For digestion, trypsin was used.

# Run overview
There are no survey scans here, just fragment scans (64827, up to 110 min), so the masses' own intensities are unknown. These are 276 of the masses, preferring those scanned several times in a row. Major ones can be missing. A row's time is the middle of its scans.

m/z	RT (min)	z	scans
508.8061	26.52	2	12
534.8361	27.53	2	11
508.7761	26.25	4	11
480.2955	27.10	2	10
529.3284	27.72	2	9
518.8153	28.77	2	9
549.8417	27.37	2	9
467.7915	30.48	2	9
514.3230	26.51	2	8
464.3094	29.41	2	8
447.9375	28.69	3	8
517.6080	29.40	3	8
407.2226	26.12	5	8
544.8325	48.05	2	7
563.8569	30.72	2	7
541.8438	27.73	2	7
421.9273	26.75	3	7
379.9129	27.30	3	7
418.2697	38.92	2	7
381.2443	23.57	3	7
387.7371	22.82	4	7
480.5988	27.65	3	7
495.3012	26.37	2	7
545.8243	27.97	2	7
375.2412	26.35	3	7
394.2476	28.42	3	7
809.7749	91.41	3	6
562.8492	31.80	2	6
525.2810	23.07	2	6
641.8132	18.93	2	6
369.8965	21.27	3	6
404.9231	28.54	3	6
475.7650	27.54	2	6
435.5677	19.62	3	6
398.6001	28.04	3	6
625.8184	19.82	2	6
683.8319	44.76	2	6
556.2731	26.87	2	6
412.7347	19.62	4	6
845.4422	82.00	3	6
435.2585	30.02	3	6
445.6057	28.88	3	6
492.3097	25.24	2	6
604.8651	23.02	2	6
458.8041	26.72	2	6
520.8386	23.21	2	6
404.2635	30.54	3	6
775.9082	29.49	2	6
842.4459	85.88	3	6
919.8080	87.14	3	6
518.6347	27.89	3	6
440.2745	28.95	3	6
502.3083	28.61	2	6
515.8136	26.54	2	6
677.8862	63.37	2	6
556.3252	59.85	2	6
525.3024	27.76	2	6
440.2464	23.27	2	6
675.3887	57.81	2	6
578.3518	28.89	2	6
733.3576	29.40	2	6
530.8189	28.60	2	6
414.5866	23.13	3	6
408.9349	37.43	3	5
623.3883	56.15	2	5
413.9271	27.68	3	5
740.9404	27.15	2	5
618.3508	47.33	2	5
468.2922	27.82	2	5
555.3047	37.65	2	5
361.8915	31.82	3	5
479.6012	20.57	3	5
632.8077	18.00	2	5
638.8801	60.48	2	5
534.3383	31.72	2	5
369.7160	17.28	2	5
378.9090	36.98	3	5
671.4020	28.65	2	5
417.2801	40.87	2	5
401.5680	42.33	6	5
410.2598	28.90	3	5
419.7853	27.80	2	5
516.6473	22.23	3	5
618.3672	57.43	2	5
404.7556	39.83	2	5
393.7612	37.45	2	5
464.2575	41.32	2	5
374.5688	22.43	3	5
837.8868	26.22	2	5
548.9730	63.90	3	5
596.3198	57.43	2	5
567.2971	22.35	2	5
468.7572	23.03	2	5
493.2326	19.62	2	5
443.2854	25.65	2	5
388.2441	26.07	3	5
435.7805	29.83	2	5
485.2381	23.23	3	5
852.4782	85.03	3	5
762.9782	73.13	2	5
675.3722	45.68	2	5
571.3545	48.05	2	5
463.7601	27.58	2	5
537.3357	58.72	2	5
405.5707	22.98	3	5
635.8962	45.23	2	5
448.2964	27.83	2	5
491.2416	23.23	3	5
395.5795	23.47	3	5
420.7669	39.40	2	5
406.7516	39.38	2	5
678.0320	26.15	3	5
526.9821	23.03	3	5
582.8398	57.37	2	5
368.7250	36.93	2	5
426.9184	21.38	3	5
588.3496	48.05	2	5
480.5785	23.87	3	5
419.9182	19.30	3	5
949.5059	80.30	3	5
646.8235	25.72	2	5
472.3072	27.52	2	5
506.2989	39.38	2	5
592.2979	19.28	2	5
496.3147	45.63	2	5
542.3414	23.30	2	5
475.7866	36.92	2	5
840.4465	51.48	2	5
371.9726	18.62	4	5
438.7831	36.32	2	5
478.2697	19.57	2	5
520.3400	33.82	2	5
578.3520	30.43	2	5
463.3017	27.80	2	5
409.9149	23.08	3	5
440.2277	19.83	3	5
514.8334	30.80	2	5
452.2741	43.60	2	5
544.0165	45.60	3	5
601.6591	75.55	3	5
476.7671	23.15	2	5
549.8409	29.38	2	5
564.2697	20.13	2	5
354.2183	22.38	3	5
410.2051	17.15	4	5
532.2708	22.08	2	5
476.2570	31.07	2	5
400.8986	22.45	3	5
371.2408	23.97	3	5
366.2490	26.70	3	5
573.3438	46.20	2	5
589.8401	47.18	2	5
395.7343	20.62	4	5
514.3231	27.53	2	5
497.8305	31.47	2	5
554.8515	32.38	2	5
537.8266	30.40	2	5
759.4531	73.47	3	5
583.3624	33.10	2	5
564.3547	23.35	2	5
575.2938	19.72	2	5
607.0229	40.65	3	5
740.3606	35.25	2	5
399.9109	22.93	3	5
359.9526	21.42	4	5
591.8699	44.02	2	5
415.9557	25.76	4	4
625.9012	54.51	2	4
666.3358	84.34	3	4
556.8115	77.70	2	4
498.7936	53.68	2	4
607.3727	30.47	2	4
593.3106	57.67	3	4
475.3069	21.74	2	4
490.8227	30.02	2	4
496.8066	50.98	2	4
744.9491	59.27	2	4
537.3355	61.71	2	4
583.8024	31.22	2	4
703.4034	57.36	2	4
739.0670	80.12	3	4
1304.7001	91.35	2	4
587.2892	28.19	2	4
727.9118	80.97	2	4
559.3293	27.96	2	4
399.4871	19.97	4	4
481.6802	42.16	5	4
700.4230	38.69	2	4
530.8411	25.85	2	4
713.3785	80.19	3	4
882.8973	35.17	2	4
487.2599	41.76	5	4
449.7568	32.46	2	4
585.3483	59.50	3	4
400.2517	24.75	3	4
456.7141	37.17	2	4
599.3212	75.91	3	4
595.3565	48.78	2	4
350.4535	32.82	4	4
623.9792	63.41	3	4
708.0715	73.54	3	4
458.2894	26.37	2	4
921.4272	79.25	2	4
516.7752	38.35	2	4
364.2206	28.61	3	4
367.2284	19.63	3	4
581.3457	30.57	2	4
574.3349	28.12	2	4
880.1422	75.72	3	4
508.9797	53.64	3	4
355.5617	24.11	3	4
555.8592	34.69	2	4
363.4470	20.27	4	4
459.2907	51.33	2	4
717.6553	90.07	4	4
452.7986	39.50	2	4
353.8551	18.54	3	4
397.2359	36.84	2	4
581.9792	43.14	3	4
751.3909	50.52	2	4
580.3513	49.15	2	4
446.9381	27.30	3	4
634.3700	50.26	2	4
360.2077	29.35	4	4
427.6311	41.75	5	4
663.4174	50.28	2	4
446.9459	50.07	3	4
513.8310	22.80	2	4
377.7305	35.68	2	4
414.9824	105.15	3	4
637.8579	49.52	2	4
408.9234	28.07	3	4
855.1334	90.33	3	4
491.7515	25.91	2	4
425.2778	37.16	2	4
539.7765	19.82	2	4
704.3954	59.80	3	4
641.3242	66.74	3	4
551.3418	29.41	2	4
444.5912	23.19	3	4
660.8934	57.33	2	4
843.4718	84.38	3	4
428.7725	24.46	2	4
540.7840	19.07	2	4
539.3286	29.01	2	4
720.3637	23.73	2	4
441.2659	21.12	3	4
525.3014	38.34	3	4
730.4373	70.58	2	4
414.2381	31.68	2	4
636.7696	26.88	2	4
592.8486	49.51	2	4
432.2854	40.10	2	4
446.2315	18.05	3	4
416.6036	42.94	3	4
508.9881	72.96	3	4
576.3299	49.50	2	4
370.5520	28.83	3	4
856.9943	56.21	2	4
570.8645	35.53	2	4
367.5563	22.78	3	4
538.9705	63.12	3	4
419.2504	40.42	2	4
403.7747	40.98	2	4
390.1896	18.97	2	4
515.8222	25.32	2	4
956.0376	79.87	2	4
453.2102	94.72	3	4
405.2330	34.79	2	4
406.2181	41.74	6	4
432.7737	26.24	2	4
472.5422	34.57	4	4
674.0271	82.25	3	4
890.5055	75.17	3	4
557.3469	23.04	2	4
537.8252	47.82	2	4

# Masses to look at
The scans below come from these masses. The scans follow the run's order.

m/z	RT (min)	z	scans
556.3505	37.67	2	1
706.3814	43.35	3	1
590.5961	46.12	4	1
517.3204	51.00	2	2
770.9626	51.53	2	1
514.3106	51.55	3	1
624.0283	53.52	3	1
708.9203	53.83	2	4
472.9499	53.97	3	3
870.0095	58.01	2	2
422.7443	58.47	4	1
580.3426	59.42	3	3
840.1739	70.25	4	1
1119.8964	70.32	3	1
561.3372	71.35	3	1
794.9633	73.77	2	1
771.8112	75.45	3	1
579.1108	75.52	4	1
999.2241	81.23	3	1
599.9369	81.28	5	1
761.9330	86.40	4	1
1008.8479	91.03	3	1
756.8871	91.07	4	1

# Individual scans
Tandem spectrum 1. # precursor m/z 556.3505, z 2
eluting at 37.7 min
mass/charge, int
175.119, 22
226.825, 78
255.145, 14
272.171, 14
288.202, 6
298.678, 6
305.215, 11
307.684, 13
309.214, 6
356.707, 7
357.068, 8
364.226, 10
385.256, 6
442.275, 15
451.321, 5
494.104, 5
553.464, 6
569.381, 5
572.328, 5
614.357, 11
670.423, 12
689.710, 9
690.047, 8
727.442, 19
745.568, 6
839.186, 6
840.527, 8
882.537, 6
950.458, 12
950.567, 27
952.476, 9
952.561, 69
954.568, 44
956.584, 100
Match: (tmtpro)-HTAIIPR
Conf.: near certain, 99%
Runners-up: none found
Explained peaks: 175.119 y1, 272.171 y2, 385.256 y3, 569.381 y5, 670.423 y6, 442.275 b1, 614.357 b3, 727.442 b4, 364.226 b4²⁺, 840.527 b5, 255.145 y2-NH3, 305.215 whole tag

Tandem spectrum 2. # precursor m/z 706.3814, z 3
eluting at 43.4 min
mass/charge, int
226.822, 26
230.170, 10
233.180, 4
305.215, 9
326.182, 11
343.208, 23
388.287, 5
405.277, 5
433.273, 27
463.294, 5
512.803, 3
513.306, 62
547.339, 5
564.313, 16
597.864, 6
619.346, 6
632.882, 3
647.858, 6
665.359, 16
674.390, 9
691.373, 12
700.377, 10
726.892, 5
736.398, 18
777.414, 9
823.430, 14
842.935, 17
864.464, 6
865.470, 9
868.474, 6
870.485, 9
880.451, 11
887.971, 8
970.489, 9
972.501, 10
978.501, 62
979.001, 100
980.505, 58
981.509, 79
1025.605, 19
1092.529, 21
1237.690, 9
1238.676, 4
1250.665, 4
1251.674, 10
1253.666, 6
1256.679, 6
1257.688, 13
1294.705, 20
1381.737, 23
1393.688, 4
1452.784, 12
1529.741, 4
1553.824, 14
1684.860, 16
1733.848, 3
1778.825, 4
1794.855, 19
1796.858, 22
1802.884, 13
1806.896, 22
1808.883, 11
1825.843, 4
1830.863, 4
Match: (tmtpro)-QMTASGPDYSK(tmtpro)PAR
Conf.: near certain, 99%
Runners-up: none found
Explained peaks: 343.208 y3, 1025.605 y6, 513.306 y6²⁺, 1237.690 y8, 619.346 y8²⁺, 1294.705 y9, 647.858 y9²⁺, 1381.737 y10, 691.373 y10²⁺, 1452.784 y11, 726.892 y11²⁺, 1553.824 y12, 777.414 y12²⁺, 1684.860 y13, 842.935 y13²⁺, 433.273 b1, 564.313 b2, 665.359 b3, 736.398 b4, 823.430 b5, 880.451 b6, 1092.529 b8, 887.971 b11²⁺, 326.182 y3-NH3, 405.277 a1, 700.377 prec-H2O³⁺, 305.215 whole tag

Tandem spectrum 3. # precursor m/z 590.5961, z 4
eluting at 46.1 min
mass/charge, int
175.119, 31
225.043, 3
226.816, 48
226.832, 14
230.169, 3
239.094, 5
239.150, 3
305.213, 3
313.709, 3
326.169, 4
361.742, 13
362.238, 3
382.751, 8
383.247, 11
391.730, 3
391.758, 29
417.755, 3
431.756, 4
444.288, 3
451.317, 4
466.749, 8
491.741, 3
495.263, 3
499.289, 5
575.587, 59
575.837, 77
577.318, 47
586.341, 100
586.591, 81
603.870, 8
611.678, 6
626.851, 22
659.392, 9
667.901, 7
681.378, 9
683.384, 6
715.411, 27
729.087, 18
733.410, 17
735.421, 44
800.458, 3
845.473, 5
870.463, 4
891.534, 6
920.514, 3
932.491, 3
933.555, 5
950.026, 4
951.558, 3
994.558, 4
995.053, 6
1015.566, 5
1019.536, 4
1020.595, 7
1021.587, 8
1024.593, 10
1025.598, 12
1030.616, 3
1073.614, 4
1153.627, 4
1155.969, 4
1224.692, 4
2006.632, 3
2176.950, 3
Match: (tmtpro)-RVGGSTYQVPVEVRPVRR
Conf.: very likely, 90%
Runners-up: none found
Explained peaks: 175.119 y1, 391.758 y6²⁺, 603.870 y10²⁺, 667.901 y11²⁺, 950.026 y17²⁺, 431.756 b6²⁺, 1153.627 b8, 577.318 b8²⁺, 626.851 b9²⁺, 611.678 b14³⁺, 729.087 b17³⁺, 383.247 y6-NH3²⁺, 659.392 y11-NH3²⁺, 845.473 b6-NH3, 586.341 prec-NH3⁴⁺, 326.169 internal-PVE, 305.213 whole tag, 586.591 prec-NH3⁴⁺ iso1

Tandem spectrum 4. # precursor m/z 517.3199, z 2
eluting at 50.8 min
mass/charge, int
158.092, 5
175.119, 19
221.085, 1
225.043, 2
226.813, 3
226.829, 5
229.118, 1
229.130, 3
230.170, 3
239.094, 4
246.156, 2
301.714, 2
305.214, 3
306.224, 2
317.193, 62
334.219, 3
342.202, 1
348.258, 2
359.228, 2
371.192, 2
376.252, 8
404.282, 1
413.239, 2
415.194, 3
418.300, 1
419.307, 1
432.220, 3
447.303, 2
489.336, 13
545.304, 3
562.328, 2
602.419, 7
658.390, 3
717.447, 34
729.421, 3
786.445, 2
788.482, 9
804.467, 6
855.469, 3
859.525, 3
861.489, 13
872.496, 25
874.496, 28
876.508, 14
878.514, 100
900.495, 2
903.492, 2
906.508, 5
Match: (tmtpro)-ALIDAAR
Conf.: very likely, 95%
Runners-up: none found
Explained peaks: 175.119 y1, 246.156 y2, 317.193 y3, 432.220 y4, 545.304 y5, 658.390 y6, 376.252 b1, 489.336 b2, 602.419 b3, 717.447 b4, 788.482 b5, 859.525 b6, 158.092 y1-NH3, 229.130 y2-NH3, 415.194 y4-NH3, 348.258 a1, 229.118 internal-ID, 342.202 internal-LID, 371.192 internal-IDAA, 413.239 internal-LIDA, 305.214 whole tag

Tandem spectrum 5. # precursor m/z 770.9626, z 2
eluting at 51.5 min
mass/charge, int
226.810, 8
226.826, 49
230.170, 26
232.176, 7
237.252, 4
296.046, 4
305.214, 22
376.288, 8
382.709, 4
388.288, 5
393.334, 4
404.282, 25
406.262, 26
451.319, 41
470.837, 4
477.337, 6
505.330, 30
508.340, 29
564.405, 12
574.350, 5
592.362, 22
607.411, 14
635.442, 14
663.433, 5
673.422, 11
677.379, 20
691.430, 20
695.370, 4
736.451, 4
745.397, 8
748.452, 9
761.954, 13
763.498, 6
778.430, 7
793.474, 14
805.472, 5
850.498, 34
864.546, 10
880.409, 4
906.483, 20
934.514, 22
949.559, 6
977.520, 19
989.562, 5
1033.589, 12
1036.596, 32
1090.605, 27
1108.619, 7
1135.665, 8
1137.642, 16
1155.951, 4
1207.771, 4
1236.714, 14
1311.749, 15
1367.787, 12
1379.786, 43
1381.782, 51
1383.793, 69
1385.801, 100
Match: (tmtpro)-TVSVGGEVGK(tmtpro)
Conf.: near certain, 99%
Runners-up: none found
Explained peaks: 451.319 y1, 508.340 y2, 607.411 y3, 736.451 y4, 793.474 y5, 850.498 y6, 949.559 y7, 1036.596 y8, 1135.665 y9, 406.262 b1, 505.330 b2, 592.362 b3, 691.430 b4, 748.452 b5, 805.472 b6, 934.514 b7, 1033.589 b8, 1090.605 b9, 574.350 b3-H2O, 673.422 b4-H2O, 477.337 a2, 663.433 a4, 761.954 prec-H2O²⁺, 305.214 whole tag

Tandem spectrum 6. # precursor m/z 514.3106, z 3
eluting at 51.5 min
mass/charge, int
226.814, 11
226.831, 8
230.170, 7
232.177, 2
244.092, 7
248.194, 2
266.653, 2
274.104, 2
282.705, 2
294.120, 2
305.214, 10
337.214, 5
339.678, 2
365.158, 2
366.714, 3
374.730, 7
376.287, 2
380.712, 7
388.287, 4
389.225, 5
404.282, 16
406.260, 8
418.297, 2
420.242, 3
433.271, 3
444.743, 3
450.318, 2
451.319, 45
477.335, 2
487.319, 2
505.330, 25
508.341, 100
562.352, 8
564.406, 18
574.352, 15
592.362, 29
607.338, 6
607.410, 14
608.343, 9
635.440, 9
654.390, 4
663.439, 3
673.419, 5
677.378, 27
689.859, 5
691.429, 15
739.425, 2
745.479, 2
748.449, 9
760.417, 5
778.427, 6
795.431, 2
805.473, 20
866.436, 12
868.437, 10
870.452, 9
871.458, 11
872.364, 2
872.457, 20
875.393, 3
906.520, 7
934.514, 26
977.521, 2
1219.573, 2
The same neutral mass as scan 5, in a different charge state and at about the same time. The peaks in common include scan 5's b3, b4, b5, b6, b7, y1, y2 and y3.
Match: (tmtpro)-TVSVGGEVGK(tmtpro)
Conf.: near certain, 99%
Runners-up: none found
Explained peaks: 451.319 y1, 508.341 y2, 607.410 y3, 406.260 b1, 505.330 b2, 592.362 b3, 691.429 b4, 748.449 b5, 805.473 b6, 934.514 b7, 487.319 b2-H2O, 574.352 b3-H2O, 673.419 b4-H2O, 477.335 a2, 663.439 a4, 906.520 a7, 244.092 internal-GGE, 305.214 whole tag

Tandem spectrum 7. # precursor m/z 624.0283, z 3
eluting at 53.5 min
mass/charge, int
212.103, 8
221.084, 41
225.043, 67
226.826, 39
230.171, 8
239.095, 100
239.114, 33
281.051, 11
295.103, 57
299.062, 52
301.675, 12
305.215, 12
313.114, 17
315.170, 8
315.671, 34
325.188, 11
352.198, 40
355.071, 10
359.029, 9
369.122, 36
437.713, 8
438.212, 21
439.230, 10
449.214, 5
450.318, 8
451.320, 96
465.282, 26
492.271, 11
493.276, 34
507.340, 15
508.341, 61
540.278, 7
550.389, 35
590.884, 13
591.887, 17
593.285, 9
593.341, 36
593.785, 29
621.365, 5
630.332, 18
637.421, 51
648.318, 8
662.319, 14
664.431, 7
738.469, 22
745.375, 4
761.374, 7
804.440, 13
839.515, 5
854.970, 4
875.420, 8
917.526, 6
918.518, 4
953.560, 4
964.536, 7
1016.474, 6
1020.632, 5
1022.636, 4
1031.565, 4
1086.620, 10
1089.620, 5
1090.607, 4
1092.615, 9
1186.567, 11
Match: THLLQPGGLNTTSVK(tmtpro)
Conf.: near certain, 99%
Runners-up: none found
Explained peaks: 451.320 y1, 550.389 y2, 637.421 y3, 738.469 y4, 839.515 y5, 953.560 y6, 239.114 b2, 352.198 b3, 465.282 b4, 593.341 b5, 804.440 b8, 917.526 b9, 1031.565 b10, 212.103 internal-PGG, 325.188 internal-PGGL, 439.230 internal-PGGLN, 540.278 internal-PGGLNT, 305.215 whole tag

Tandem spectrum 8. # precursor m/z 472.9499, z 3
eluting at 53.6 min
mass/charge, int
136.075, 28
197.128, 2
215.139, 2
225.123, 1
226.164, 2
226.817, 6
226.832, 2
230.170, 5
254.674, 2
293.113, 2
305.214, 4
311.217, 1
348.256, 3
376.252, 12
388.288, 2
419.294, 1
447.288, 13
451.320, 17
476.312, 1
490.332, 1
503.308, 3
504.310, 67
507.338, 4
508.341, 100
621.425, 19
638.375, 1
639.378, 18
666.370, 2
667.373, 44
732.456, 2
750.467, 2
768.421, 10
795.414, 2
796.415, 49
Match: (tmtpro)-AAGYELGK(tmtpro)
Conf.: near certain, 99%
Runners-up: none found
Explained peaks: 451.320 y1, 226.164 y1²⁺, 508.341 y2, 254.674 y2²⁺, 621.425 y3, 311.217 y3²⁺, 750.467 y4, 376.252 b1, 447.288 b2, 504.310 b3, 667.373 b4, 796.415 b5, 490.332 y2-H2O, 732.456 y4-H2O, 348.256 a1, 419.294 a2, 476.312 a3, 639.378 a4, 768.421 a5, 293.113 internal-YE, 136.075 Y immonium, 305.214 whole tag

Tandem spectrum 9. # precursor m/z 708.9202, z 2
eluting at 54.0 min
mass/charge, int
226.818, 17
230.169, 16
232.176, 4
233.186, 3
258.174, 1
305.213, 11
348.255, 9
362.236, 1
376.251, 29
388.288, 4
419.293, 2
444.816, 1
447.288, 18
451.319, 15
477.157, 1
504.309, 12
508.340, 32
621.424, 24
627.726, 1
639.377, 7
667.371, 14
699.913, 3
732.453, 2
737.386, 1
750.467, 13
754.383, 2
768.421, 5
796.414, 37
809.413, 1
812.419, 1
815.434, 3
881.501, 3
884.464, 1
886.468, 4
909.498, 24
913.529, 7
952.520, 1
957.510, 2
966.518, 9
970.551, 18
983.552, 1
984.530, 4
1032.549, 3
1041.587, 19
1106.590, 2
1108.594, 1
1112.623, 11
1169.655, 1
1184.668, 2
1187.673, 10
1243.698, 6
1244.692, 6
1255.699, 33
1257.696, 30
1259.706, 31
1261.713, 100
The same neutral mass as scan 8, in a different charge state and at about the same time. Shared peaks include that scan's b2, b3, b4, b5, y1, y2, y3 and y4.
Match: (tmtpro)-AAGYELGK(tmtpro)
Conf.: near certain, 99%
Runners-up: none found
Explained peaks: 451.319 y1, 508.340 y2, 621.424 y3, 750.467 y4, 913.529 y5, 970.551 y6, 1041.587 y7, 376.251 b1, 447.288 b2, 504.309 b3, 667.371 b4, 796.414 b5, 909.498 b6, 966.518 b7, 732.453 y4-H2O, 348.255 a1, 419.293 a2, 639.377 a4, 768.421 a5, 881.501 a6, 699.913 prec-H2O²⁺, 305.213 whole tag

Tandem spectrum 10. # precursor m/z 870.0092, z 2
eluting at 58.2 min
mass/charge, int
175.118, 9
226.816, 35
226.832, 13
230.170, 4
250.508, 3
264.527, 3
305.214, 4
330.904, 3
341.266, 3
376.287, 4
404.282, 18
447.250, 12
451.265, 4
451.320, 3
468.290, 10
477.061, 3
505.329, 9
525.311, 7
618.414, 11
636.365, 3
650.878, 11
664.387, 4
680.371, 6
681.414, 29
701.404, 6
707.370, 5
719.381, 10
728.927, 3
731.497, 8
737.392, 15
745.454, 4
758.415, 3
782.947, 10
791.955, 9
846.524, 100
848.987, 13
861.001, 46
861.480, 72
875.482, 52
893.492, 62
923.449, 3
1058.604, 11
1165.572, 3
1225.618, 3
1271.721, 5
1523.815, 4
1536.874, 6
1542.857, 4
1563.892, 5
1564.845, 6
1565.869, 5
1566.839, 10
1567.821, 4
Match: (tmtpro)-VTIIDPN(deam)GRPPVR
Conf.: near certain, 99%
Runners-up: none found
Explained peaks: 175.118 y1, 468.290 y4, 681.414 y6, 893.492 y8, 447.250 y8²⁺, 404.282 b1, 505.329 b2, 618.414 b3, 731.497 b4, 846.524 b5, 1058.604 b7, 1271.721 b9, 636.365 b9²⁺, 782.947 b12²⁺, 451.265 y4-NH3, 664.387 y6-NH3, 376.287 a1, 861.001 prec-H2O²⁺, 305.214 whole tag

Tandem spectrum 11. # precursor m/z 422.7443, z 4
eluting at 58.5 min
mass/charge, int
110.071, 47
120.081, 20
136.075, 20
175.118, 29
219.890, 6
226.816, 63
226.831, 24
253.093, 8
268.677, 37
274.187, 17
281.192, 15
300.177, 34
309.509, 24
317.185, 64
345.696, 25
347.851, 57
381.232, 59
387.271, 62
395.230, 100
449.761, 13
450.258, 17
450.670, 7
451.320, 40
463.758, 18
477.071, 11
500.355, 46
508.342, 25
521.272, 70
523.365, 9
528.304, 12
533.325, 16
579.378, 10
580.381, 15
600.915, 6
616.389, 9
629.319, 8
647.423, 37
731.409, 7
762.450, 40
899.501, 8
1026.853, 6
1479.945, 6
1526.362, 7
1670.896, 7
Match: (tmtpro)-LIEEHQGRFVR
Conf.: toss-up, 40%
Runners-up: none found
Explained peaks: 175.118 y1, 274.187 y2, 762.450 y6, 899.501 y7, 450.258 y7²⁺, 463.758 b5²⁺, 110.071 H immonium, 120.081 F immonium

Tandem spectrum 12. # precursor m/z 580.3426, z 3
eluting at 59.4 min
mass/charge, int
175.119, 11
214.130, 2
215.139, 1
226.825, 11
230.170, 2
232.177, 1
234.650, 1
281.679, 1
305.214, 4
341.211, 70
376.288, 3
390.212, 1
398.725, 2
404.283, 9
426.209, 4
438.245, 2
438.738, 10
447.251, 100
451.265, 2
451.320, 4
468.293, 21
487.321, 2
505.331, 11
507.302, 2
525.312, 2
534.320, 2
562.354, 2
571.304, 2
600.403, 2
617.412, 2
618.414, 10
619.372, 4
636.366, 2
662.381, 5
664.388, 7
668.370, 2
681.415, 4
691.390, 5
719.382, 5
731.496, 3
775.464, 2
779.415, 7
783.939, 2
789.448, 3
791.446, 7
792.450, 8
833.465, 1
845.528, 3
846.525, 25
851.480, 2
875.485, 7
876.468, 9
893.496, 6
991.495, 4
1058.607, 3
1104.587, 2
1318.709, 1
The same neutral mass as scan 10, at another charge. The peaks in common include scan 10's b5, b7, b9²⁺, y1, y4, y6, y8 and y8²⁺.
Match: (tmtpro)-VTIIDPN(deam)GRPPVR
Conf.: near certain, 99%
Runners-up: none found
Explained peaks: 175.119 y1, 468.293 y4, 234.650 y4²⁺, 681.415 y6, 341.211 y6²⁺, 398.725 y7²⁺, 893.496 y8, 447.251 y8²⁺, 668.370 y12²⁺, 404.283 b1, 505.331 b2, 618.414 b3, 731.496 b4, 846.525 b5, 1058.607 b7, 636.366 b9²⁺, 451.265 y4-NH3, 664.388 y6-NH3, 779.415 y7-NH3, 390.212 y7-NH3²⁺, 876.468 y8-NH3, 438.738 y8-NH3²⁺, 991.495 y9-NH3, 1104.587 y10-NH3, 1318.709 y12-NH3, 487.321 b2-H2O, 600.403 b3-H2O, 376.288 a1, 214.130 internal-GR, 215.139 internal-TI, 426.209 internal-PN(deam)GR, 305.214 whole tag

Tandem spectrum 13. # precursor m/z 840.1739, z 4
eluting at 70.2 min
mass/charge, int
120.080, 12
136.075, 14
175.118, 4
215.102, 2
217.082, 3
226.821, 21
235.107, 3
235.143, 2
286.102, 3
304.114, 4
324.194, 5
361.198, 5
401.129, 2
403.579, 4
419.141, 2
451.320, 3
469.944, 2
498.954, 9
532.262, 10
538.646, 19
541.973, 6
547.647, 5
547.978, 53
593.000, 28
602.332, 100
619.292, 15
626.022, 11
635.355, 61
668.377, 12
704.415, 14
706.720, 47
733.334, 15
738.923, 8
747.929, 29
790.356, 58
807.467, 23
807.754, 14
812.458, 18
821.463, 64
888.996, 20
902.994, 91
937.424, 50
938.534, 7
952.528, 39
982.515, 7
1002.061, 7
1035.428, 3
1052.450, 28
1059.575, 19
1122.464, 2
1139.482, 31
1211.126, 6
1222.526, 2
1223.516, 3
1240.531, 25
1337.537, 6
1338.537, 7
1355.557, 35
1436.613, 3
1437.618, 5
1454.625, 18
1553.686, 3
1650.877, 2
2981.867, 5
Match: (tmtpro)-RADK(tmtpro)EGAASFYVVDTSDFGNSGNWR
Conf.: near certain, 99%
Runners-up: none found
Explained peaks: 175.118 y1, 361.198 y2, 532.262 y4, 619.292 y5, 733.334 y6, 790.356 y7, 937.424 y8, 1052.450 y9, 1139.482 y10, 1240.531 y11, 1355.557 y12, 1454.625 y13, 1553.686 y14, 324.194 b3²⁺, 403.579 b5³⁺, 704.415 b8²⁺, 469.944 b8³⁺, 747.929 b9²⁺, 498.954 b9³⁺, 821.463 b10²⁺, 547.978 b10³⁺, 902.994 b11²⁺, 602.332 b11³⁺, 952.528 b12²⁺, 635.355 b12³⁺, 1002.061 b13²⁺, 668.377 b13³⁺, 1059.575 b14²⁺, 706.720 b14³⁺, 1211.126 b17²⁺, 807.754 b17³⁺, 1035.428 y9-NH3, 1122.464 y10-NH3, 1222.526 y11-H2O, 1223.516 y11-NH3, 1337.537 y12-H2O, 1338.537 y12-NH3, 1436.613 y13-H2O, 738.923 b9-H2O²⁺, 812.458 b10-H2O²⁺, 215.102 internal-VD, 217.082 internal-DT, 235.107 internal-SF, 286.102 internal-DTS-H2O, 304.114 internal-DTS, 419.141 internal-DTSD, 120.080 F immonium, 136.075 Y immonium, 1437.618 y13-H2O iso1

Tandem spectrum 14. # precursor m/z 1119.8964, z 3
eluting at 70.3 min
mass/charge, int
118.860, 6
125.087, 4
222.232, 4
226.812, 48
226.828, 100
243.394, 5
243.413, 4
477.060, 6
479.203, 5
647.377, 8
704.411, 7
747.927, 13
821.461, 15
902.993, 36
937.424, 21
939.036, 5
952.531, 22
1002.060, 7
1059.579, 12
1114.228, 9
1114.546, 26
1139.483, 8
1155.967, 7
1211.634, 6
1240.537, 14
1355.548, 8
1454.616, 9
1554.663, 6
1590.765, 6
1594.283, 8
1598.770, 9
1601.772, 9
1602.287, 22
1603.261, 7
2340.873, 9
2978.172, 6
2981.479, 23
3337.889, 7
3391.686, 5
Same neutral mass as scan 13, at another charge and at about the same time. Recurring here: scan 13's b12²⁺, b13²⁺, b14²⁺, y8, y10, y11, y12 and y13.
Match: (tmtpro)-RADK(tmtpro)EGAASFYVVDTSDFGNSGNWR
Conf.: very likely, 90%
Runners-up: none found
Explained peaks: 937.424 y8, 1139.483 y10, 1240.537 y11, 1355.548 y12, 1454.616 y13, 647.377 b3, 704.411 b8²⁺, 747.927 b9²⁺, 821.461 b10²⁺, 902.993 b11²⁺, 952.531 b12²⁺, 1002.060 b13²⁺, 1059.579 b14²⁺

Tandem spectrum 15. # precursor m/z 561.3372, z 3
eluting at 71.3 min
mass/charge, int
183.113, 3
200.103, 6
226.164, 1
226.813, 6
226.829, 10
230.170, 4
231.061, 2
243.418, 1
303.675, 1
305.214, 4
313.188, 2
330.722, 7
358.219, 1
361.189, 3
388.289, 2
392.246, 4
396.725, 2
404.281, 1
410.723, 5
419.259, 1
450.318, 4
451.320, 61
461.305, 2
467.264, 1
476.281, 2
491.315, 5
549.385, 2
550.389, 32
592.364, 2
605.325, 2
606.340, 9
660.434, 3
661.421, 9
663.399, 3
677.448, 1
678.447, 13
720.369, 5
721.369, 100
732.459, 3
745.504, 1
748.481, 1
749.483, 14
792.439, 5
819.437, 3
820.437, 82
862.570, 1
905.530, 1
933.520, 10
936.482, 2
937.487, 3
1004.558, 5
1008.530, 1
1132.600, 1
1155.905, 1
Match: (tmtpro)-SVDDVIAQVK(tmtpro)
Conf.: near certain, 99%
Runners-up: none found
Explained peaks: 451.320 y1, 226.164 y1²⁺, 550.389 y2, 678.447 y3, 749.483 y4, 862.570 y5, 392.246 b1, 491.315 b2, 606.340 b3, 721.369 b4, 820.437 b5, 933.520 b6, 1004.558 b7, 660.434 y3-H2O, 661.421 y3-NH3, 732.459 y4-NH3, 792.439 a5, 905.530 a6, 200.103 internal-AQ, 231.061 internal-DD, 313.188 internal-IAQ, 305.214 whole tag

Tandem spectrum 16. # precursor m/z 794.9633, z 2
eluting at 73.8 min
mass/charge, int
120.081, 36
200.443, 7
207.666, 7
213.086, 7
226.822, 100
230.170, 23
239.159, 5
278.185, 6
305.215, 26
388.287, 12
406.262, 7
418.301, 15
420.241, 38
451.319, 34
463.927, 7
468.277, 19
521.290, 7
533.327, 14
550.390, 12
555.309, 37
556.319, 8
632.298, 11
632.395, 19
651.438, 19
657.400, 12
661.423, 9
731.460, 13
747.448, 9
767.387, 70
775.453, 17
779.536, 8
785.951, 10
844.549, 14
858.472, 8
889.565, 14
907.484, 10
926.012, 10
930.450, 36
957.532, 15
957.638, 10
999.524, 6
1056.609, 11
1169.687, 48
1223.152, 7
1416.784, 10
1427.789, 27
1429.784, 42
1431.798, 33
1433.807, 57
Match: (tmtpro)-N(deam)IVVILPSSGER
Conf.: near certain, 99%
Runners-up: none found
Explained peaks: 632.298 y6, 858.472 y8, 957.532 y9, 1056.609 y10, 1169.687 y11, 420.241 b1, 533.327 b2, 632.395 b3, 731.460 b4, 844.549 b5, 957.638 b6, 785.951 prec-H2O²⁺, 305.215 whole tag

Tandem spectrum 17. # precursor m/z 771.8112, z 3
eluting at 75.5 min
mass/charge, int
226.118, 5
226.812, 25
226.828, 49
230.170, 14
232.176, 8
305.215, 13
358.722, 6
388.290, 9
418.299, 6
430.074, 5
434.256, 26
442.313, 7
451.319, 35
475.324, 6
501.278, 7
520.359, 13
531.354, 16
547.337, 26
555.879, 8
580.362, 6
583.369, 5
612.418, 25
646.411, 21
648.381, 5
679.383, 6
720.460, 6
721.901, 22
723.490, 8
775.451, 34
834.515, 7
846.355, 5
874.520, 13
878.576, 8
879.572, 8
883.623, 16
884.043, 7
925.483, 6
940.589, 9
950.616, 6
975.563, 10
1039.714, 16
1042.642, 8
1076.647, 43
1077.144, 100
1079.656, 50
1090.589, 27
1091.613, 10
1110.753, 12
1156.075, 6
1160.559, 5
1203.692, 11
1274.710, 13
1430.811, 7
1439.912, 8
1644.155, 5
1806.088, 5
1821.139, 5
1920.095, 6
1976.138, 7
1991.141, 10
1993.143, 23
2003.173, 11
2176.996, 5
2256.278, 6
Match: (tmtpro)-EIVEVTDLAGVK(tmtpro)K(tmtpro)
Conf.: near certain, 99%
Runners-up: none found
Explained peaks: 451.319 y1, 883.623 y2, 442.313 y2²⁺, 1039.714 y4, 520.359 y4²⁺, 1110.753 y5, 555.879 y5²⁺, 612.418 y6²⁺, 1439.912 y8, 720.460 y8²⁺, 834.515 y10²⁺, 884.043 y11²⁺, 940.589 y12²⁺, 434.256 b1, 547.337 b2, 646.411 b3, 775.451 b4, 874.520 b5, 975.563 b6, 1090.589 b7, 1203.692 b8, 1274.710 b9, 1430.811 b11, 305.215 whole tag

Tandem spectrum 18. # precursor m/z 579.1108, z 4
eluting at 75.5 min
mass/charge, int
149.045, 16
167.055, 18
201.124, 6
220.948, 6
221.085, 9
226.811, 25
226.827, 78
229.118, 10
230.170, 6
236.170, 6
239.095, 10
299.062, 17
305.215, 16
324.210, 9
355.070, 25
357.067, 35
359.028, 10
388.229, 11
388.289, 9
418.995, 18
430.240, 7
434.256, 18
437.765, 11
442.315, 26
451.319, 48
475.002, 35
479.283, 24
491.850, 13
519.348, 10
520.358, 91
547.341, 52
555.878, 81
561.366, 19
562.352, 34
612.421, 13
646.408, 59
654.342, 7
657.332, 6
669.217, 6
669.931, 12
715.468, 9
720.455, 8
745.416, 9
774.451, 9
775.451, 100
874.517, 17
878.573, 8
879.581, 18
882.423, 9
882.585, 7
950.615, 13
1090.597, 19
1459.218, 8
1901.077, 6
Same neutral mass as scan 17, at another charge and at about the same time. Shared peaks include that scan's b5, b7, y1, y2²⁺, y4²⁺, y5²⁺, y6²⁺ and y8²⁺.
Match: (tmtpro)-EIVEVTDLAGVK(tmtpro)K(tmtpro)
Conf.: near certain, 99%
Runners-up: none found
Explained peaks: 451.319 y1, 442.315 y2²⁺, 491.850 y3²⁺, 520.358 y4²⁺, 555.878 y5²⁺, 612.421 y6²⁺, 669.931 y7²⁺, 720.455 y8²⁺, 434.256 b1, 547.341 b2, 646.408 b3, 775.451 b4, 874.517 b5, 1090.597 b7, 519.348 a2, 201.124 internal-VT, 229.118 internal-VE, 305.215 whole tag

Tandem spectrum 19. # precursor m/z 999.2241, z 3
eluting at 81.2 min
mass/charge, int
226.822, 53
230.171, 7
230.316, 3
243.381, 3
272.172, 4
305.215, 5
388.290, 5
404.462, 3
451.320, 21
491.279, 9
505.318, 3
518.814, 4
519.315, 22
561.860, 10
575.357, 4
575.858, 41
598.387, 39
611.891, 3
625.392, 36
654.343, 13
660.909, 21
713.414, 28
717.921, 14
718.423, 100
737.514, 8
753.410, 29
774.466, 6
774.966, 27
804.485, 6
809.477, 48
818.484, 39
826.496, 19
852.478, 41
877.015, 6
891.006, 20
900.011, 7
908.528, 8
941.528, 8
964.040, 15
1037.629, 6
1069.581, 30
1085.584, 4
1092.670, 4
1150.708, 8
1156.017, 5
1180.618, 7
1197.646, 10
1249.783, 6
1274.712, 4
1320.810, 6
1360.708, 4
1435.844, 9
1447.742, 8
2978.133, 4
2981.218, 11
Match: (tmtpro)-K(tmtpro)GGGEIVADLSYQAGDIDFK(tmtpro)
Conf.: near certain, 99%
Runners-up: none found
Explained peaks: 451.320 y1, 598.387 y2, 713.414 y3, 826.496 y4, 941.528 y5, 1069.581 y7, 1197.646 y8, 1360.708 y9, 1447.742 y10, 737.514 b1, 1037.629 b5, 519.315 b5²⁺, 1150.708 b6, 575.858 b6²⁺, 1249.783 b7, 625.392 b7²⁺, 1320.810 b8, 660.909 b8²⁺, 1435.844 b9, 718.423 b9²⁺, 774.966 b10²⁺, 818.484 b11²⁺, 900.011 b12²⁺, 964.040 b13²⁺, 1085.584 b16²⁺, 809.477 y4-NH3, 1180.618 y8-NH3, 891.006 b12-H2O²⁺, 305.215 whole tag

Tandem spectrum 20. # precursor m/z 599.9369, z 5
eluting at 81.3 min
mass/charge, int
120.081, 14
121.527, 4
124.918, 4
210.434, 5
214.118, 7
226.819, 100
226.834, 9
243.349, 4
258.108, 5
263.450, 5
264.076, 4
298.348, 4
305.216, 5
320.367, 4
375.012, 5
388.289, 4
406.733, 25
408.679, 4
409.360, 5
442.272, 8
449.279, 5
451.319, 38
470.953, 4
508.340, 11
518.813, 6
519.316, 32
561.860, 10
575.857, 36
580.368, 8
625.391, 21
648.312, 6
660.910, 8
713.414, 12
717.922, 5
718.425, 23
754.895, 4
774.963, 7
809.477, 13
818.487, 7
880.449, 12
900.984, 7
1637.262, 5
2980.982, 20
Same neutral mass as scan 19, in a different charge state and at about the same time. Shared peaks include that scan's b6²⁺, b7²⁺, b8²⁺, b9²⁺, b10²⁺, b11²⁺, y1 and y3.
Match: (tmtpro)-K(tmtpro)GGGEIVADLSYQAGDIDFK(tmtpro)
Conf.: very likely, 90%
Runners-up: none found
Explained peaks: 451.319 y1, 713.414 y3, 519.316 b5²⁺, 575.857 b6²⁺, 625.391 b7²⁺, 660.910 b8²⁺, 718.425 b9²⁺, 774.963 b10²⁺, 818.487 b11²⁺, 809.477 y4-NH3, 120.081 F immonium, 305.216 whole tag

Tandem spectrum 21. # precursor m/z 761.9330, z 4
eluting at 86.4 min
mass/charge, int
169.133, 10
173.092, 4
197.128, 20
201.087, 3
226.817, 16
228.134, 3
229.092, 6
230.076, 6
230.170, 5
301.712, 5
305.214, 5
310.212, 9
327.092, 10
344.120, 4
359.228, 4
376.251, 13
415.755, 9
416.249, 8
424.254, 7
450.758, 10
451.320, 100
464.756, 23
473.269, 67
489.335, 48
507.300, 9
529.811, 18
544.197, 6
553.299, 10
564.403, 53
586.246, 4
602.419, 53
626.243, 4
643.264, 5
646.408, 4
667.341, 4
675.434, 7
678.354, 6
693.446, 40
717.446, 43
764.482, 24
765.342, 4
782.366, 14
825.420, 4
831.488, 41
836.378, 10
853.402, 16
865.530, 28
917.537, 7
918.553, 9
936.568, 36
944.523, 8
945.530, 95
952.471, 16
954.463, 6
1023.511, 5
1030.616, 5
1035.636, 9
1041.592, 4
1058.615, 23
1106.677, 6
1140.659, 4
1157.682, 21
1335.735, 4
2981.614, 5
Match: (tmtpro)-ALLDNNIVPVINENDAVATAEIK(tmtpro)
Conf.: near certain, 99%
Runners-up: none found
Explained peaks: 451.320 y1, 564.403 y2, 693.446 y3, 764.482 y4, 865.530 y5, 936.568 y6, 1035.636 y7, 1106.677 y8, 1335.735 y10, 944.523 y15²⁺, 376.251 b1, 489.335 b2, 602.419 b3, 717.446 b4, 831.488 b5, 945.530 b6, 1058.615 b7, 1157.682 b8, 675.434 y3-H2O, 918.553 y6-H2O, 1041.592 b7-NH3, 1140.659 b8-NH3, 917.537 a6, 1030.616 a7, 169.133 internal-VP-CO, 173.092 internal-AT, 197.128 internal-VP, 201.087 internal-AE, 228.134 internal-NI, 229.092 internal-NN, 230.076 internal-DN, 310.212 internal-IVP, 344.120 internal-DNN, 424.254 internal-NIVP, 553.299 internal-PVINE, 667.341 internal-PVINEN, 305.214 whole tag

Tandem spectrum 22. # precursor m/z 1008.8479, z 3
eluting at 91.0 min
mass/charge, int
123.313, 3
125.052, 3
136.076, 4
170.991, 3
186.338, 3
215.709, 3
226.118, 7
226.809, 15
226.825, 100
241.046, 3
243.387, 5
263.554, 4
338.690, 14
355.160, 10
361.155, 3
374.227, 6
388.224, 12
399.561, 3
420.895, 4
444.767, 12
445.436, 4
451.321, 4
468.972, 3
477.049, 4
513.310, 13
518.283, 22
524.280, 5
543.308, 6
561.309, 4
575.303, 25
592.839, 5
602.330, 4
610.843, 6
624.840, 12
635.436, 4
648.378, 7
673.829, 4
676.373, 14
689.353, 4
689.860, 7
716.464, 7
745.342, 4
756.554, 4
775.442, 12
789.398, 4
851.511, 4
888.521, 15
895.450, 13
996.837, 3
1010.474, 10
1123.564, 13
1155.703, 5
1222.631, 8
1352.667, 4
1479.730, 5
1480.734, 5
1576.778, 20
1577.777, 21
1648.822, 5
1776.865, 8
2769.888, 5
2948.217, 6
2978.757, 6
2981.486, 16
Match: (tmtpro)-AHYVLM(ox)NVEAPQEVIDELETTFR
Conf.: near certain, 99%
Runners-up: none found
Explained peaks: 524.280 y4, 895.450 y7, 1010.474 y8, 1123.564 y9, 1222.631 y10, 1479.730 y12, 1576.778 y13, 1776.865 y15, 513.310 b2, 676.373 b3, 338.690 b3²⁺, 775.442 b4, 388.224 b4²⁺, 888.521 b5, 444.767 b5²⁺, 518.283 b6²⁺, 575.303 b7²⁺, 624.840 b8²⁺, 648.378 a3, 226.118 internal-PQ, 355.160 internal-PQE, 361.155 internal-M(ox)NV, 136.076 Y immonium, 1480.734 y12 iso1, 1577.777 y13 iso1

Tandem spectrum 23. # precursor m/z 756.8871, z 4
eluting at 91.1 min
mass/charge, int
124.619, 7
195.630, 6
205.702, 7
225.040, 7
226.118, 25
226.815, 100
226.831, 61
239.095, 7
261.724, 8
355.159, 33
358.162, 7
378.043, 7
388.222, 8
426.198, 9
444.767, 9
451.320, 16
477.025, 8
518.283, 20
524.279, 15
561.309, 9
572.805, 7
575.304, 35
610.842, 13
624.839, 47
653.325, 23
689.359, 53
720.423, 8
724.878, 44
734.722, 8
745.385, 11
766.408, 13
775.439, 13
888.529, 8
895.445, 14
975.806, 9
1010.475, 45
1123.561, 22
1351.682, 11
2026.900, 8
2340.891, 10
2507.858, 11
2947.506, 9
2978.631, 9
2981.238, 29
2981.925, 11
Same neutral mass as scan 22, in a different charge state and at about the same time. Recurring here: that scan's b5²⁺, b6²⁺, b7²⁺, b8²⁺, y4, y7, y8 and y9.
Match: (tmtpro)-AHYVLM(ox)NVEAPQEVIDELETTFR
Conf.: near certain, 99%
Runners-up: none found
Explained peaks: 524.279 y4, 653.325 y5, 766.408 y6, 895.445 y7, 1010.475 y8, 1123.561 y9, 1351.682 y11, 775.439 b4, 388.222 b4²⁺, 888.529 b5, 444.767 b5²⁺, 518.283 b6²⁺, 575.304 b7²⁺, 624.839 b8²⁺, 689.359 b9²⁺, 724.878 b10²⁺, 226.118 internal-PQ, 355.159 internal-PQE, 358.162 internal-IDE, 426.198 internal-EAPQ

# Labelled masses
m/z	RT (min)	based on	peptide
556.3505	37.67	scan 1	(tmtpro)-HTAIIPR
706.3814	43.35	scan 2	(tmtpro)-QMTASGPDYSK(tmtpro)PAR
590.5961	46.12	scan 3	(tmtpro)-RVGGSTYQVPVEVRPVRR
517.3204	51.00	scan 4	(tmtpro)-ALIDAAR
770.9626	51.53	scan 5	(tmtpro)-TVSVGGEVGK(tmtpro)
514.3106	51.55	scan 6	(tmtpro)-TVSVGGEVGK(tmtpro)
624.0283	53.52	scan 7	THLLQPGGLNTTSVK(tmtpro)
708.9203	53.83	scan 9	(tmtpro)-AAGYELGK(tmtpro)
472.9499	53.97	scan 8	(tmtpro)-AAGYELGK(tmtpro)
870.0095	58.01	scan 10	(tmtpro)-VTIIDPN(deam)GRPPVR
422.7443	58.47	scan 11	(tmtpro)-LIEEHQGRFVR (only a guess)
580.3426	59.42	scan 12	(tmtpro)-VTIIDPN(deam)GRPPVR
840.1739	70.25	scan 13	(tmtpro)-RADK(tmtpro)EGAASFYVVDTSDFGNSGNWR
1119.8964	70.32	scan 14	(tmtpro)-RADK(tmtpro)EGAASFYVVDTSDFGNSGNWR
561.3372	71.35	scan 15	(tmtpro)-SVDDVIAQVK(tmtpro)
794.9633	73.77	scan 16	(tmtpro)-N(deam)IVVILPSSGER
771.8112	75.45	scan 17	(tmtpro)-EIVEVTDLAGVK(tmtpro)K(tmtpro)
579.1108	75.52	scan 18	(tmtpro)-EIVEVTDLAGVK(tmtpro)K(tmtpro)
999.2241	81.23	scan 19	(tmtpro)-K(tmtpro)GGGEIVADLSYQAGDIDFK(tmtpro)
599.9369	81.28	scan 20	(tmtpro)-K(tmtpro)GGGEIVADLSYQAGDIDFK(tmtpro)
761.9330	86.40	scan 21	(tmtpro)-ALLDNNIVPVINENDAVATAEIK(tmtpro)
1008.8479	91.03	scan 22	(tmtpro)-AHYVLM(ox)NVEAPQEVIDELETTFR
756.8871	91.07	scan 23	(tmtpro)-AHYVLM(ox)NVEAPQEVIDELETTFR